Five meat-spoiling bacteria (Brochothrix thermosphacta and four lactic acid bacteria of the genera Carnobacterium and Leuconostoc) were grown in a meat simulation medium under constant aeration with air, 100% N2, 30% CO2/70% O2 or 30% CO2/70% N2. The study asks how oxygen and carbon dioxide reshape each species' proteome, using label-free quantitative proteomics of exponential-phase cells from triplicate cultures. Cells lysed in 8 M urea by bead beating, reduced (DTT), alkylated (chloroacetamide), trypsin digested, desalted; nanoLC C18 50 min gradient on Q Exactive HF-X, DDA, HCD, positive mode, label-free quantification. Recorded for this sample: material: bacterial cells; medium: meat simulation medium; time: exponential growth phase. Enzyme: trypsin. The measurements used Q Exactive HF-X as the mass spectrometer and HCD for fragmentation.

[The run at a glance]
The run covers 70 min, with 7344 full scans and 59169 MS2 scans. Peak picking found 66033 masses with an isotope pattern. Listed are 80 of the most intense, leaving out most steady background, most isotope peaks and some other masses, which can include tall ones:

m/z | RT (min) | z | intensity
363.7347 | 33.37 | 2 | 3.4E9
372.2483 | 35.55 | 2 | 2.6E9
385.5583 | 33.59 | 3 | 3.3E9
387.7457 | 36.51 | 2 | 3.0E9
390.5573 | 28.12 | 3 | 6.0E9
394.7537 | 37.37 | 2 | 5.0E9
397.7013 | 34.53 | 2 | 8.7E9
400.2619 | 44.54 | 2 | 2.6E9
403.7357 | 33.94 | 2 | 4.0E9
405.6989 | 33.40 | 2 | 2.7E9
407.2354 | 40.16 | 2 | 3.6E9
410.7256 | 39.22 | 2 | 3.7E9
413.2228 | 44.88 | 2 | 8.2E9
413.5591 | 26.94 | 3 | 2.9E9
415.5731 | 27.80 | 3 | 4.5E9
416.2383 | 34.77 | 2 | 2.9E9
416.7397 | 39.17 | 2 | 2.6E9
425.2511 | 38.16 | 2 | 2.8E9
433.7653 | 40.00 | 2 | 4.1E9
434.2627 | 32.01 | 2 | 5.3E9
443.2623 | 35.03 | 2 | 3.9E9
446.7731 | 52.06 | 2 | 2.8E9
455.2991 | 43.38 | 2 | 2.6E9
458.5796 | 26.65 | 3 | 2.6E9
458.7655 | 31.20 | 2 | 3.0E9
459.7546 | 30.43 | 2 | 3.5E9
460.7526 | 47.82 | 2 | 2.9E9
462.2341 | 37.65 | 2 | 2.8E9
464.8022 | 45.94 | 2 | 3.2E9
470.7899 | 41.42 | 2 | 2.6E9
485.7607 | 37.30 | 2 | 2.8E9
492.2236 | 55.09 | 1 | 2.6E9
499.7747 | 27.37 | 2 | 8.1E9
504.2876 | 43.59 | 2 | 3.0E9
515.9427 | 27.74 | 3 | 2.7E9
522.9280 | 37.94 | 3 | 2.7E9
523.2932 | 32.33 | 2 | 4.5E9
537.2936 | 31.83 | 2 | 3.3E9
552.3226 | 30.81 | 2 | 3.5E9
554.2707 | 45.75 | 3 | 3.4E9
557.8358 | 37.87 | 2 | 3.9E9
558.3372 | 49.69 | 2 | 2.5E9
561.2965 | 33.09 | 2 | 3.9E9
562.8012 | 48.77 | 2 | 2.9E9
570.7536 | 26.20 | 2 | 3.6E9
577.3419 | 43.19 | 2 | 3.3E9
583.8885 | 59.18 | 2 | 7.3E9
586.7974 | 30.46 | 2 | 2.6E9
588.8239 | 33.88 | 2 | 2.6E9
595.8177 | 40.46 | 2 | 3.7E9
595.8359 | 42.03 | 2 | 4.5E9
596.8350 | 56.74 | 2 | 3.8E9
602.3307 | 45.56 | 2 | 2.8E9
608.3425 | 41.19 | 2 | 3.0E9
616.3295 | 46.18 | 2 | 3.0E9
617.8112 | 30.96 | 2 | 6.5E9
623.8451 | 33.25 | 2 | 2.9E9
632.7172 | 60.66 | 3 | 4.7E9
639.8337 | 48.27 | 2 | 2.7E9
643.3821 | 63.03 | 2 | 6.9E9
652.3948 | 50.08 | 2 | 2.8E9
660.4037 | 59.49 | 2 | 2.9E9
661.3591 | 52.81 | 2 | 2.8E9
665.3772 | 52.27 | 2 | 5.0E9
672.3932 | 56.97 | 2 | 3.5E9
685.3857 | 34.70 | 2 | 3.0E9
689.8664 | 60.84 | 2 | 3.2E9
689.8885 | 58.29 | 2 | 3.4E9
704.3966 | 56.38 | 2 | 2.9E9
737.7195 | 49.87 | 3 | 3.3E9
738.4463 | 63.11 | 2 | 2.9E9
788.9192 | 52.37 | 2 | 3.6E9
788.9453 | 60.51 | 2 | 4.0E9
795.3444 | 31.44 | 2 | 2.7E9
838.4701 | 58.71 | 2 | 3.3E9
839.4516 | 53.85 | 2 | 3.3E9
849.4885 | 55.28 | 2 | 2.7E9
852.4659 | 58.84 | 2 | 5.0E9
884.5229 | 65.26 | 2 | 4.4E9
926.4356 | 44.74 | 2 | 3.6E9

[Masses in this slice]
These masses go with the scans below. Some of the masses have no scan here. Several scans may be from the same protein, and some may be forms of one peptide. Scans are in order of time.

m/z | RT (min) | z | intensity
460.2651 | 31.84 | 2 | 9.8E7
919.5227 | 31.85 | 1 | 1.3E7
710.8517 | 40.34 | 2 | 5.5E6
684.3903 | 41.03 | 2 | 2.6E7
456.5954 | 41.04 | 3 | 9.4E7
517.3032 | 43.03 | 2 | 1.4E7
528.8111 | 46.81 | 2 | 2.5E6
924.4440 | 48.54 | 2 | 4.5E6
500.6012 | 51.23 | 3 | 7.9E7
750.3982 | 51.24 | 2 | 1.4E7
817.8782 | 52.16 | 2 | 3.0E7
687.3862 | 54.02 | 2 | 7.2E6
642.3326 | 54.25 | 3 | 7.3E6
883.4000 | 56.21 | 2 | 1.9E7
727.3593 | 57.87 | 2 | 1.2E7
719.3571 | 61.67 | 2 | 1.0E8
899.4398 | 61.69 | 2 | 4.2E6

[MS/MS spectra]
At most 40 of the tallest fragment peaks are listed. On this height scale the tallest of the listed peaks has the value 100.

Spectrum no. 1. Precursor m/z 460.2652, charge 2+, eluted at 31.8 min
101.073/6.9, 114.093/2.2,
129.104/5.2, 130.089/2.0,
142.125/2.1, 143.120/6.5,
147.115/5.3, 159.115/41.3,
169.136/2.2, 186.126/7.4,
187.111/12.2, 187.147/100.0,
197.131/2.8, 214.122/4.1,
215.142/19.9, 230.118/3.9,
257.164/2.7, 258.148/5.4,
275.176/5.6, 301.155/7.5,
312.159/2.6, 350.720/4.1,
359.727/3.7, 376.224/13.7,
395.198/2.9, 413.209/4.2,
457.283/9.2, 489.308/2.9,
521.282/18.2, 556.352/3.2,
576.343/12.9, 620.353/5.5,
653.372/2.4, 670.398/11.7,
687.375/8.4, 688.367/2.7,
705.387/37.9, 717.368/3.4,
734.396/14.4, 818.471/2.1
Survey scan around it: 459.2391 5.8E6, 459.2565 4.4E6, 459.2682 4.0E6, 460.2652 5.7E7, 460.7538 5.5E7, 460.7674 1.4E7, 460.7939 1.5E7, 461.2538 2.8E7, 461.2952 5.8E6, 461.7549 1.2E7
Annotated peaks:
mz,ion
147.115,y1
275.176,y2
376.224,y3
489.308,y4
576.343,y5
705.387,y6
818.471,y7
215.142,b2
129.104,y1-H2O
130.089,y1-NH3
257.164,y2-H2O
258.148,y2-NH3
687.375,y6-H2O
688.367,y6-NH3
197.131,b2-H2O
413.209,b4-H2O
187.147,a2
230.118,int(TQ)
101.073,imm Q
Sequence: TLESITQK (99%)

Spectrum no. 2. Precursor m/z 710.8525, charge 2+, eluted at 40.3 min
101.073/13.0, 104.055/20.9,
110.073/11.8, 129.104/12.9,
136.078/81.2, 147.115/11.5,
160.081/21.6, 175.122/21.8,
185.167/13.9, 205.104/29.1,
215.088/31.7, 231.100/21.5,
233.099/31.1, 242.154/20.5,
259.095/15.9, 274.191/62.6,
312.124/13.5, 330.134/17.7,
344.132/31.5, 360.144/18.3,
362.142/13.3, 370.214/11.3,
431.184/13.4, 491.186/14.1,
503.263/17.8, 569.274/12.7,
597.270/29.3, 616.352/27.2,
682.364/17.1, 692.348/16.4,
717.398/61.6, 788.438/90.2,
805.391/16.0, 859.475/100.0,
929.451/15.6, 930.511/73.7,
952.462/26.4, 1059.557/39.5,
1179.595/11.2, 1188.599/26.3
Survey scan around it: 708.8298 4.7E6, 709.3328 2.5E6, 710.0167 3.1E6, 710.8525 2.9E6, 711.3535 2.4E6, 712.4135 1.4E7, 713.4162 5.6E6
Annotated peaks:
mz,ion
175.122,y1
274.191,y2
503.263,y4
616.352,y5
717.398,y6
788.438,y7
859.475,y8
930.511,y9
1059.557,y10
1188.599,y11
233.099,b2
362.142,b3
491.186,b4
215.088,b2-H2O
344.132,b3-H2O
205.104,a2
231.100,int(TE)
259.095,int(EE)
312.124,int(EEA-H2O)
330.134,int(EEA)
360.144,int(TEE)
431.184,int(TEEA)
104.055,imm M
Sequence: MTEEAAATLNDVR (99%)

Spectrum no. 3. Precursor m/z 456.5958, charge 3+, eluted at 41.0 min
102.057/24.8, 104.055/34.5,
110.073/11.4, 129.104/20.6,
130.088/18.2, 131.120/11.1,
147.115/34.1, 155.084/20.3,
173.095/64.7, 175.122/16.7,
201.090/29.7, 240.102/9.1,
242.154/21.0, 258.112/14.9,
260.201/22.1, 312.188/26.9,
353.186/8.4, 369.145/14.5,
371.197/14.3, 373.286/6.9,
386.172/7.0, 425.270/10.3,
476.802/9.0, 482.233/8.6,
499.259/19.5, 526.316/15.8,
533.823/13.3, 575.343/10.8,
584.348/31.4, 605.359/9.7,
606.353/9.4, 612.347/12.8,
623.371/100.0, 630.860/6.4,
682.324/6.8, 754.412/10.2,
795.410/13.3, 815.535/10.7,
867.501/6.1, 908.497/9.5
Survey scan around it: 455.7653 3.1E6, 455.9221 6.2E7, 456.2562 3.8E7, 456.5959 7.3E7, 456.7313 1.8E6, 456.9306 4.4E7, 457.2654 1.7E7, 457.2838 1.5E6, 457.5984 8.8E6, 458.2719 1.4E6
Annotated peaks:
mz,ion
147.115,y1
260.201,y2
373.286,y3
815.535,y7
476.802,y8++
533.823,y10++
584.348,y11++
201.090,b2
129.104,y1-H2O
130.088,y1-NH3
575.343,y11-H2O++
173.095,a2
102.057,imm E
110.073,imm H
Sequence: AETGGHTEVLLLK (99%)
Apparently also in the isolation window: IQEQLMPTIHR (3+, m/z 455.92): y1 175.122, b2 242.154, b3 371.197, y3 425.270, b4 499.259, y4 526.316, b5 612.347, y5 623.371, y6 754.412, y7 867.501

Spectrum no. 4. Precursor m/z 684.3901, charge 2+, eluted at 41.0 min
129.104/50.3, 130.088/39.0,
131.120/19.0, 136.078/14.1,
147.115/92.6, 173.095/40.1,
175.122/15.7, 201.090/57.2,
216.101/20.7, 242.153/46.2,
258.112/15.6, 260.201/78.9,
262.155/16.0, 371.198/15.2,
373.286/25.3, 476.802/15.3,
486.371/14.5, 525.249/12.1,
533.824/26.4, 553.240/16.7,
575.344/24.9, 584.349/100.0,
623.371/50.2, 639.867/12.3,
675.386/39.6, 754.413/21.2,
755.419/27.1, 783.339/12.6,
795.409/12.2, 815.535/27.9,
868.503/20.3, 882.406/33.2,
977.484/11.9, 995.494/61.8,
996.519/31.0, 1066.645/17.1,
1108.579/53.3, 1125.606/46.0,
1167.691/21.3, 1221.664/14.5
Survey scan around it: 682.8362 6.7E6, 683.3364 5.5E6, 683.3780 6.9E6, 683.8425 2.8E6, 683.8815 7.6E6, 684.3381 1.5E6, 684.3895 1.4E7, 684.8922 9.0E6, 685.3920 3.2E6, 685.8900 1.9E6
The same neutral mass as scan 3, at another charge and at about the same time. The peaks in common include that scan's b2, y1, y2, y3, y7, y8++, y10++ and y11++.
Annotated peaks:
mz,ion
147.115,y1
260.201,y2
373.286,y3
486.371,y4
815.535,y7
476.802,y8++
1066.645,y10
533.824,y10++
1167.691,y11
584.349,y11++
201.090,b2
553.240,b6
783.339,b8
882.406,b9
995.494,b10
1108.579,b11
1221.664,b12
129.104,y1-H2O
130.088,y1-NH3
575.344,y11-H2O++
639.867,y12-H2O++
977.484,b10-H2O
173.095,a2
525.249,a6
675.386,prec-H2O++
216.101,int(TGG)
Sequence: AETGGHTEVLLLK (99%)

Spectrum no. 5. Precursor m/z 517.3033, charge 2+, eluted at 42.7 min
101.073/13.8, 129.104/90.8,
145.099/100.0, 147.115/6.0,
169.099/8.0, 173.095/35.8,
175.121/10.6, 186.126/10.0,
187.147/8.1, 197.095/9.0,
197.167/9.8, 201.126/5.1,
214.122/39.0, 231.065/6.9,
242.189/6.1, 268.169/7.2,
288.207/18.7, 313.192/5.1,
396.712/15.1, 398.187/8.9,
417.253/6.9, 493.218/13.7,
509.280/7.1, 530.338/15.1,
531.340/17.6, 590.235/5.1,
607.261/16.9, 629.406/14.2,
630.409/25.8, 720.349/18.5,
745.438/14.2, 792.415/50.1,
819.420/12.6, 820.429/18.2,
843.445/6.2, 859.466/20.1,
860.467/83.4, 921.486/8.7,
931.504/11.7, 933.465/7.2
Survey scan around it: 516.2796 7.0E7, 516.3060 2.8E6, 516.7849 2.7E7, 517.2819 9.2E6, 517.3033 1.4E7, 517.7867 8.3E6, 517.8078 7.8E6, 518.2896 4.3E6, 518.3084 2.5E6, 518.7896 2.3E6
Annotated peaks:
mz,ion
147.115,y1
509.280,y4
792.415,y6
396.712,y6++
242.189,b2
129.104,y1-H2O
Sequence: KIPWNFTK (90%)

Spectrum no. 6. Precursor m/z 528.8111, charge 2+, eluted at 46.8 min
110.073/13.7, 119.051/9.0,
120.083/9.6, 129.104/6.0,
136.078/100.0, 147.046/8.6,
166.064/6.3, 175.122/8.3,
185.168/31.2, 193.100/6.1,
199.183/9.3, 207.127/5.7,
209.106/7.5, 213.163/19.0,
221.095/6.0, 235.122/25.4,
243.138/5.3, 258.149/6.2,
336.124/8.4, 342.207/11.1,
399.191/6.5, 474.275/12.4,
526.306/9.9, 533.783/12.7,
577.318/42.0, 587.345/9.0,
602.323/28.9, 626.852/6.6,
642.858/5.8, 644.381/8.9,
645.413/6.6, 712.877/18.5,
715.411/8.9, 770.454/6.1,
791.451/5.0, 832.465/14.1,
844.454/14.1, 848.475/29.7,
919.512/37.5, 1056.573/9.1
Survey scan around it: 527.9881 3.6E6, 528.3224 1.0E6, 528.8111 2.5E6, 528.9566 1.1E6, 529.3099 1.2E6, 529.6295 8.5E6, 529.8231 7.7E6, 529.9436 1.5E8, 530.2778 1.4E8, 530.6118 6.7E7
Annotated peaks:
mz,ion
602.323,y6
715.411,y7
844.454,y8
213.163,b2
342.207,b3
129.104,y1-H2O
185.168,a2
Sequence: VLELPSVDGK (90%)

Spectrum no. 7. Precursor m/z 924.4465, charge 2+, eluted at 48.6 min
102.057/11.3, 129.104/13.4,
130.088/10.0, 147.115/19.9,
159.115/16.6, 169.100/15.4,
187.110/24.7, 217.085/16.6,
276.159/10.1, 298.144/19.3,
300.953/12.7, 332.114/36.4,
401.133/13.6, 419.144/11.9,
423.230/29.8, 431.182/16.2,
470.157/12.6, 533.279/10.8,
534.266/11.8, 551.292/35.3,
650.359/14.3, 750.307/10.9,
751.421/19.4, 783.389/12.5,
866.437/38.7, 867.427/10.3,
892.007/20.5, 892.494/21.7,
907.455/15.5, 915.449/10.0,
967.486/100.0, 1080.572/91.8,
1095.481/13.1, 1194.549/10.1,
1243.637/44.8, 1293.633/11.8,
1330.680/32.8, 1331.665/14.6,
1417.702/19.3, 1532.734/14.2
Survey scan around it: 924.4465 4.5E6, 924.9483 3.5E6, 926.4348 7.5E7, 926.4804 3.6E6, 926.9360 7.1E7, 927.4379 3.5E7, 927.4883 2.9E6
Annotated peaks:
mz,ion
147.115,y1
276.159,y2
423.230,y3
551.292,y4
650.359,y5
866.437,y7
967.486,y8
1080.572,y9
1243.637,y10
1330.680,y11
1417.702,y12
1532.734,y13
187.110,b2
431.182,b4
129.104,y1-H2O
130.088,y1-NH3
533.279,y4-H2O
534.266,y4-NH3
169.100,b2-H2O
298.144,b3-H2O
750.307,b7-H2O
159.115,a2
217.085,int(SE)
332.114,int(SED)
419.144,int(SEDS)
102.057,imm E
Sequence: VSEDSSYLTDTVQFEK (99%)

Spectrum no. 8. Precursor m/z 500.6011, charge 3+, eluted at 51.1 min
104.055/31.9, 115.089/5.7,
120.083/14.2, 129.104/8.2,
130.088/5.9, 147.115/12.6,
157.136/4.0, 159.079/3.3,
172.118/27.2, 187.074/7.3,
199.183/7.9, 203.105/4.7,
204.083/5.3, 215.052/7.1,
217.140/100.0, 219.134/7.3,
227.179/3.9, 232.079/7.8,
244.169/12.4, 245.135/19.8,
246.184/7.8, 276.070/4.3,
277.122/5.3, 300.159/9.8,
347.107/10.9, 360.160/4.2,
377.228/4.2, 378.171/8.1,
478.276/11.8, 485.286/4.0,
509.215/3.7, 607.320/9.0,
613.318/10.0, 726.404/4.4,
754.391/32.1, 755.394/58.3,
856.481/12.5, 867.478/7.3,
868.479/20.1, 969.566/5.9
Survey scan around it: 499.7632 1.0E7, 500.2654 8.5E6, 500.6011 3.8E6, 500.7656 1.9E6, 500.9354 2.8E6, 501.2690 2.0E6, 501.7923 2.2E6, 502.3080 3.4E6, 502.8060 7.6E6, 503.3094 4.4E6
Annotated peaks:
mz,ion
147.115,y1
244.169,y2
856.481,y7
969.566,y8
485.286,y8++
232.079,b2
347.107,b3
129.104,y1-H2O
130.088,y1-NH3
204.083,a2
120.083,imm F
Sequence: AC[+57.0215]DALITNFHLPK (99%)
Apparently also in the isolation window: MLFETMVK (2+, m/z 499.76): b2 245.135, y2 246.184, y3 377.228, y4 478.276, y5 607.320, y6 754.391, y7 867.478

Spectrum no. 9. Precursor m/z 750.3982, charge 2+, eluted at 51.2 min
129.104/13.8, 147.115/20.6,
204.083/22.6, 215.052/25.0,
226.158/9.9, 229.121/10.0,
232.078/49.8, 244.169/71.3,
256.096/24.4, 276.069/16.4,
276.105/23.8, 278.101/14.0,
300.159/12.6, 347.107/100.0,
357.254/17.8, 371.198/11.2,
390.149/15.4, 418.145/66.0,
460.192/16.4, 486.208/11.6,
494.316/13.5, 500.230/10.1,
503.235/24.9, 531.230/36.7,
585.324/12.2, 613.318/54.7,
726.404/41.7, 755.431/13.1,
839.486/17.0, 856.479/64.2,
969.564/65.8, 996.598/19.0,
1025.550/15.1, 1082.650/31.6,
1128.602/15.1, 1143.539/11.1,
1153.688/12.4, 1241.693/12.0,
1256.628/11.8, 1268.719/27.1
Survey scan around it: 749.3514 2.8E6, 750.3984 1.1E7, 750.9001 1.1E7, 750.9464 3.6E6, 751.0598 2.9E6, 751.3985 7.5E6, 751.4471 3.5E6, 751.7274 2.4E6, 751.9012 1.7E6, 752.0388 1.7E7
The same neutral mass as scan 8, at another charge and at about the same time. Shared peaks include scan 8's b2, b3, y1, y2, y7 and y8.
Annotated peaks:
mz,ion
147.115,y1
244.169,y2
357.254,y3
494.316,y4
755.431,y6
856.479,y7
969.564,y8
1082.650,y9
1153.688,y10
1268.719,y11
232.078,b2
347.107,b3
418.145,b4
531.230,b5
1143.539,b10
1256.628,b11
129.104,y1-H2O
226.158,y2-H2O
204.083,a2
390.149,a4
503.235,a5
276.069,int(C[+57.0215]D)
300.159,int(DAL)
460.192,int(C[+57.0215]DAL)
500.230,int(TNFH)
Sequence: AC[+57.0215]DALITNFHLPK (99%)

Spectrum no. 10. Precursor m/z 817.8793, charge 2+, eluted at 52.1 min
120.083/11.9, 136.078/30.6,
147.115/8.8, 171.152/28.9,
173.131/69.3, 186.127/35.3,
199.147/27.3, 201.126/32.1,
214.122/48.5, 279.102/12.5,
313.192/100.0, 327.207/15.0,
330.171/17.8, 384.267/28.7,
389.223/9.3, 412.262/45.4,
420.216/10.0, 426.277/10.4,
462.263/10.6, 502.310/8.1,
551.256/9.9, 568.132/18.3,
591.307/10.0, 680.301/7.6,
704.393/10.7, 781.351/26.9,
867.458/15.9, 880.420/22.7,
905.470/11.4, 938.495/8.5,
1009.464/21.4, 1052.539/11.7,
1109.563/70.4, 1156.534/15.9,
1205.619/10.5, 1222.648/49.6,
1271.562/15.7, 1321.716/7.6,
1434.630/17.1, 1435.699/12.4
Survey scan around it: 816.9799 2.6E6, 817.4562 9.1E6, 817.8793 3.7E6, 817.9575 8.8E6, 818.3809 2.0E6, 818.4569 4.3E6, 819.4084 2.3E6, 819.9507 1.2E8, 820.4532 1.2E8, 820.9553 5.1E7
Annotated peaks:
mz,ion
147.115,y1
420.216,y4
551.256,y5
680.301,y6
781.351,y7
880.420,y8
1009.464,y9
1156.534,y10
1271.562,y11
1434.630,y12
201.126,b2
173.131,a2
330.171,int(EVT)
120.083,imm F
136.078,imm Y
Sequence: SIYDFEVTEMSGEK (99%)
Apparently also in the isolation window: VVNVIGNAYLEDTVK (2+, m/z 817.45): b2 199.147, b3 313.192, b4 412.262, y4 462.263, y5 591.307, y6 704.393, y7 867.458, y8 938.495, y9 1052.539, y10 1109.563, y11 1222.648, y12 1321.716

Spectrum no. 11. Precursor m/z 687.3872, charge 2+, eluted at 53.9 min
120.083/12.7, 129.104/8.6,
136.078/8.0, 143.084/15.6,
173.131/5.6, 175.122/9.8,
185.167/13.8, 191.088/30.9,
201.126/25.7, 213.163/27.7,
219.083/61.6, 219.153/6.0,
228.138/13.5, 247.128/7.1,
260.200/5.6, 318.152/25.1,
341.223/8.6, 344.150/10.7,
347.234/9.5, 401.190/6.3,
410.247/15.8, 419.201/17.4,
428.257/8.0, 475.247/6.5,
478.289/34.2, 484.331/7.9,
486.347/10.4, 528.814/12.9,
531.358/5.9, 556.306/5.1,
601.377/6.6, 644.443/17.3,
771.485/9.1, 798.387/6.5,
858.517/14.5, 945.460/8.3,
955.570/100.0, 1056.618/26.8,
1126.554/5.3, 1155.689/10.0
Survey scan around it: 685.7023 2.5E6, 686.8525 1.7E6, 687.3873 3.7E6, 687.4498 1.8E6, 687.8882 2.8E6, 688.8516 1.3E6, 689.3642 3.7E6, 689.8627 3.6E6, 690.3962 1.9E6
Annotated peaks:
mz,ion
175.122,y1
486.347,y4
601.377,y5
771.485,y7
858.517,y8
955.570,y9
478.289,y9++
1056.618,y10
528.814,y10++
1155.689,y11
219.083,b2
318.152,b3
419.201,b4
401.190,b4-H2O
191.088,a2
173.131,int(VT-CO)
185.167,int(VL-CO)
201.126,int(VT)
213.163,int(VL)
Sequence: SMVTPSGIDVLVR (99%)

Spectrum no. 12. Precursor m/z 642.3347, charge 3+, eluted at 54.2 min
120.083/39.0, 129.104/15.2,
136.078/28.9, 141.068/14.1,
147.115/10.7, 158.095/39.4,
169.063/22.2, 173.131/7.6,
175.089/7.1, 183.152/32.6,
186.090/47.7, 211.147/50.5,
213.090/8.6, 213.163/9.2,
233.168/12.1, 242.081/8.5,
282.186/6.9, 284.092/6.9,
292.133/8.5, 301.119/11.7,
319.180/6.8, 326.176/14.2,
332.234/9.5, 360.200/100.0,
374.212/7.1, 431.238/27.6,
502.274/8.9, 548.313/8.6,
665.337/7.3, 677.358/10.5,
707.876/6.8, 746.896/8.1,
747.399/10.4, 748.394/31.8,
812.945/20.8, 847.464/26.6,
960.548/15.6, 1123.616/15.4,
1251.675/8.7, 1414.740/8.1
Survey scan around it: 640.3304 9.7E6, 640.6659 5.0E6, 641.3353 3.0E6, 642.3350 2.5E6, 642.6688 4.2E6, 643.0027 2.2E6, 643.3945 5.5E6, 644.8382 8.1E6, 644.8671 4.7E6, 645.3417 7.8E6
Annotated peaks:
mz,ion
147.115,y1
332.234,y3
548.313,y5
677.358,y6
748.394,y7
847.464,y8
960.548,y9
1123.616,y10
1251.675,y11
1414.740,y12
707.876,y12++
812.945,y14++
186.090,b2
301.119,b3
129.104,y1-H2O
169.063,b2-NH3
284.092,b3-NH3
158.095,a2
183.152,int(PL-CO)
211.147,int(PL)
213.090,int(DP)
213.163,int(LV)
292.133,int(YQ)
326.176,int(DPL)
374.212,int(PLY)
502.274,int(PLYQ)
665.337,int(PLYQY)
136.078,imm Y
Sequence: NADPLYQYLVAETDGKK (99%)

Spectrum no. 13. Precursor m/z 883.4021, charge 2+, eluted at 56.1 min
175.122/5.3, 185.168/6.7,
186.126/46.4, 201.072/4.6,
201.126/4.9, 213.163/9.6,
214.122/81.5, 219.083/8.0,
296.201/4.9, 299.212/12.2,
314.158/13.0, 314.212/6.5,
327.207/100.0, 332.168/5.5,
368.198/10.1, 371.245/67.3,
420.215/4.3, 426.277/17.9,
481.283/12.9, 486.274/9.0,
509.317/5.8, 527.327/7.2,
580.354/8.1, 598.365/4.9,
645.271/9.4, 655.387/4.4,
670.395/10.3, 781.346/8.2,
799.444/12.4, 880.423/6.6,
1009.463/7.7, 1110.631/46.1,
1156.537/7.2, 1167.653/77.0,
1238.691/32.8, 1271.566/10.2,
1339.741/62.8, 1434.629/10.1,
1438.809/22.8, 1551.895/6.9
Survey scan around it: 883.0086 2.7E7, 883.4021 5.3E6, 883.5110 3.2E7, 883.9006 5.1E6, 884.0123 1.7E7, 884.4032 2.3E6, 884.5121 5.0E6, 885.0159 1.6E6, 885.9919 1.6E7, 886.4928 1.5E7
Against scan 10, the neutral mass is about 131.05 Da heavier. Recurring here: that scan's y4, y7, y8, y9, y10, y11 and y12. Shifted by that mass: scan 10's b2 to 332.168 (b3 here).
Annotated peaks:
mz,ion
420.215,y4
781.346,y7
880.423,y8
1009.463,y9
1156.537,y10
1271.566,y11
1434.629,y12
219.083,b2
332.168,b3
201.072,b2-H2O
314.158,b3-H2O
Sequence: MSIYDFEVTEMSGEK (90%)
Apparently also in the isolation window: NVLVTAGPTIEAIDPVR (2+, m/z 883.01): y1 175.122, b2 214.122, b3 327.207, y3 371.245, b4 426.277, y4 486.274, b5 527.327, b6 598.365, b7 655.387, y6 670.395, y7 799.444, y10 1110.631, y11 1167.653, y12 1238.691, y13 1339.741, y14 1438.809, y15 1551.895

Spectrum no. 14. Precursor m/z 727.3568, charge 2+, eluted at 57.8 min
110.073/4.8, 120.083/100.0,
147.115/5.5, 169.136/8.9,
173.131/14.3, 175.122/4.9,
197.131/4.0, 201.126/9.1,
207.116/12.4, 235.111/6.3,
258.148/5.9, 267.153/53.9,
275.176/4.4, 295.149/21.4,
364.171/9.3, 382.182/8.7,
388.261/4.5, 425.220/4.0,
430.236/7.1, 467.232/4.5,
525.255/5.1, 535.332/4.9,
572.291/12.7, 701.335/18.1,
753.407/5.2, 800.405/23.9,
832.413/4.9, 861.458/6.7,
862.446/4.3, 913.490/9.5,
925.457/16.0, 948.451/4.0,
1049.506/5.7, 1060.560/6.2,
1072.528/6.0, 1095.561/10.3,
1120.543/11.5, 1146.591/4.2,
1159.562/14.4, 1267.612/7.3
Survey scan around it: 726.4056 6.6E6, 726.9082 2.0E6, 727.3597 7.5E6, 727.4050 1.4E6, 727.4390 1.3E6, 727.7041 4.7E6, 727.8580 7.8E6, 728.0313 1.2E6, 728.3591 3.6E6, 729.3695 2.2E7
Annotated peaks:
mz,ion
147.115,y1
275.176,y2
388.261,y3
535.332,y4
753.407,y6
925.457,y8
1072.528,y9
1159.562,y10
295.149,b2
382.182,b3
258.148,y2-NH3
861.458,y8-CH4SO
1095.561,y10-CH4SO
364.171,b3-H2O
267.153,a2
207.116,int(FS-CO)
235.111,int(FS)
120.083,imm F
Sequence: FFSFGDAM[+15.9949]FLQK (99%)
Apparently also in the isolation window: SELHPEINEAFIVEFYSR (3+, m/z 727.37): y1 175.122, y3 425.220, b4 467.232, y4 572.291, y5 701.335, y6 800.405, y7 913.490, b9 1049.506, y8 1060.560, b10 1120.543, b11 1267.612

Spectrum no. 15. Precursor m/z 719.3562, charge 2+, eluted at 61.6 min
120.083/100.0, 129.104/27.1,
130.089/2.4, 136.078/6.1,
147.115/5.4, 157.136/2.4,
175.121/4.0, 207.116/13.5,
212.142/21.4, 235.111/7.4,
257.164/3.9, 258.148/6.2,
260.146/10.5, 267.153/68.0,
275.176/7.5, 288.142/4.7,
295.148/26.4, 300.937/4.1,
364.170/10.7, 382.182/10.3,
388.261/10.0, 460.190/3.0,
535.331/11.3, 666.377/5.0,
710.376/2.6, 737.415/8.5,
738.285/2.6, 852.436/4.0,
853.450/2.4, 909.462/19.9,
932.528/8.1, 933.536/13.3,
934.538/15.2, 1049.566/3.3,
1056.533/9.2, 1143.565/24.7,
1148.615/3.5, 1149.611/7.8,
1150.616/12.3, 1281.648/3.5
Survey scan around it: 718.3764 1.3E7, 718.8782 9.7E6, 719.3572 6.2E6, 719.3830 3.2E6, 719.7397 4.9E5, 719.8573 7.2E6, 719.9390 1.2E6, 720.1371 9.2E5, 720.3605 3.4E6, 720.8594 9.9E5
Against scan 14, the neutral mass is about 16.00 Da lighter. Recurring here: that scan's b2, b3, y1, y2, y3 and y4. Moved by the same mass: that scan's y6 to 737.415, y8 to 909.462, y9 to 1056.533, y10 to 1143.565.
Annotated peaks:
mz,ion
147.115,y1
275.176,y2
388.261,y3
535.331,y4
666.377,y5
737.415,y6
852.436,y7
909.462,y8
1056.533,y9
1143.565,y10
295.148,b2
382.182,b3
129.104,y1-H2O
130.089,y1-NH3
257.164,y2-H2O
258.148,y2-NH3
364.170,b3-H2O
267.153,a2
207.116,int(FS-CO)
235.111,int(FS)
120.083,imm F
Sequence: FFSFGDAMFLQK (99%)

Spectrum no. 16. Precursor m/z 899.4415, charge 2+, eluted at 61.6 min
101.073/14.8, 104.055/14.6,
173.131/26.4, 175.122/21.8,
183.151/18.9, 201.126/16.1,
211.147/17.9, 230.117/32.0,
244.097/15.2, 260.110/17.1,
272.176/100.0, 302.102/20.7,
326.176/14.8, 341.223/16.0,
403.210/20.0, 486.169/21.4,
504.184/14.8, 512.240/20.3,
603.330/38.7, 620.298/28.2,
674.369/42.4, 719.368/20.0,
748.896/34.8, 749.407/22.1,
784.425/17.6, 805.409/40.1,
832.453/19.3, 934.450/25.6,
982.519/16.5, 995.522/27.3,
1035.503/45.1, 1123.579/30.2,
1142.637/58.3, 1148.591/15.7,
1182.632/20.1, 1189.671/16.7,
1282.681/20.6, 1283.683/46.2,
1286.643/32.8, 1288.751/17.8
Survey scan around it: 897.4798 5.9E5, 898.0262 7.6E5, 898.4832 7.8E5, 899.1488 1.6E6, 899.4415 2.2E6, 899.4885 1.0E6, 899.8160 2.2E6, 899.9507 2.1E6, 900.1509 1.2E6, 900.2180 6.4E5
Annotated peaks:
mz,ion
620.298,y6
719.368,y7
832.453,y8
995.522,y9
1123.579,y10
1286.643,y11
748.896,y13++
302.102,b3
512.240,b5
326.176,int(DPL)
101.073,imm Q
Sequence: N[+0.9840]ADPLYQYLVAETDGK (85%)

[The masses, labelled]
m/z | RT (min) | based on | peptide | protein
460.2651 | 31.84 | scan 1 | TLESITQK | queA
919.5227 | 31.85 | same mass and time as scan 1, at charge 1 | TLESITQK | queA
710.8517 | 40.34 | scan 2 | MTEEAAATLNDVR | queA
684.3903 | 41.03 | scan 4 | AETGGHTEVLLLK | queA
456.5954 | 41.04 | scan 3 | AETGGHTEVLLLK | queA
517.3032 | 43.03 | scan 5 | KIPWNFTK | gpo
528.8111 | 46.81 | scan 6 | VLELPSVDGK | Low specificity L-threonine aldolase (A0A1D2LK26)
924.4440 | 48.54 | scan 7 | VSEDSSYLTDTVQFEK | Lipocalin-like domain-containing protein (A0A1D2L6U9)
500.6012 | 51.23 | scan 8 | AC[+57.0215]DALITNFHLPK | queA
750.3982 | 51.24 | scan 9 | AC[+57.0215]DALITNFHLPK | queA
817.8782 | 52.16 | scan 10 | SIYDFEVTEMSGEK | gpo
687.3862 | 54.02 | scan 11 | SMVTPSGIDVLVR | Lipocalin-like domain-containing protein (A0A1D2L6U9)
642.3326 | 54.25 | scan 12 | NADPLYQYLVAETDGKK | gpo
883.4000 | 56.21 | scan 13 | MSIYDFEVTEMSGEK | gpo
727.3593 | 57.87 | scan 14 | FFSFGDAM[+15.9949]FLQK | queA
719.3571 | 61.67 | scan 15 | FFSFGDAMFLQK | queA
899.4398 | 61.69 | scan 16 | N[+0.9840]ADPLYQYLVAETDGK | gpo

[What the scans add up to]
- Scans 1, 2, 3, 4, 8, 9, 14 and 15: 5 peptides of S-adenosylmethionine:tRNA ribosyltransferase-isomerase (queA, A0A1D2KIQ1). These scans cover residues 73-85, 231-243, 259-266, 290-302 and 332-343 of its 343 residues.
- Scans 5, 10, 12, 13 and 16: 5 peptides of Glutathione peroxidase (gpo, A0A2X0QM73). These scans cover residues 15-29 and 115-138 of its 169 residues.
- Scans 7 and 11: 2 peptides of Lipocalin-like domain-containing protein (CNY62_01105, A0A1D2L6U9). These scans cover residues 37-52 and 102-114 of its 147 residues.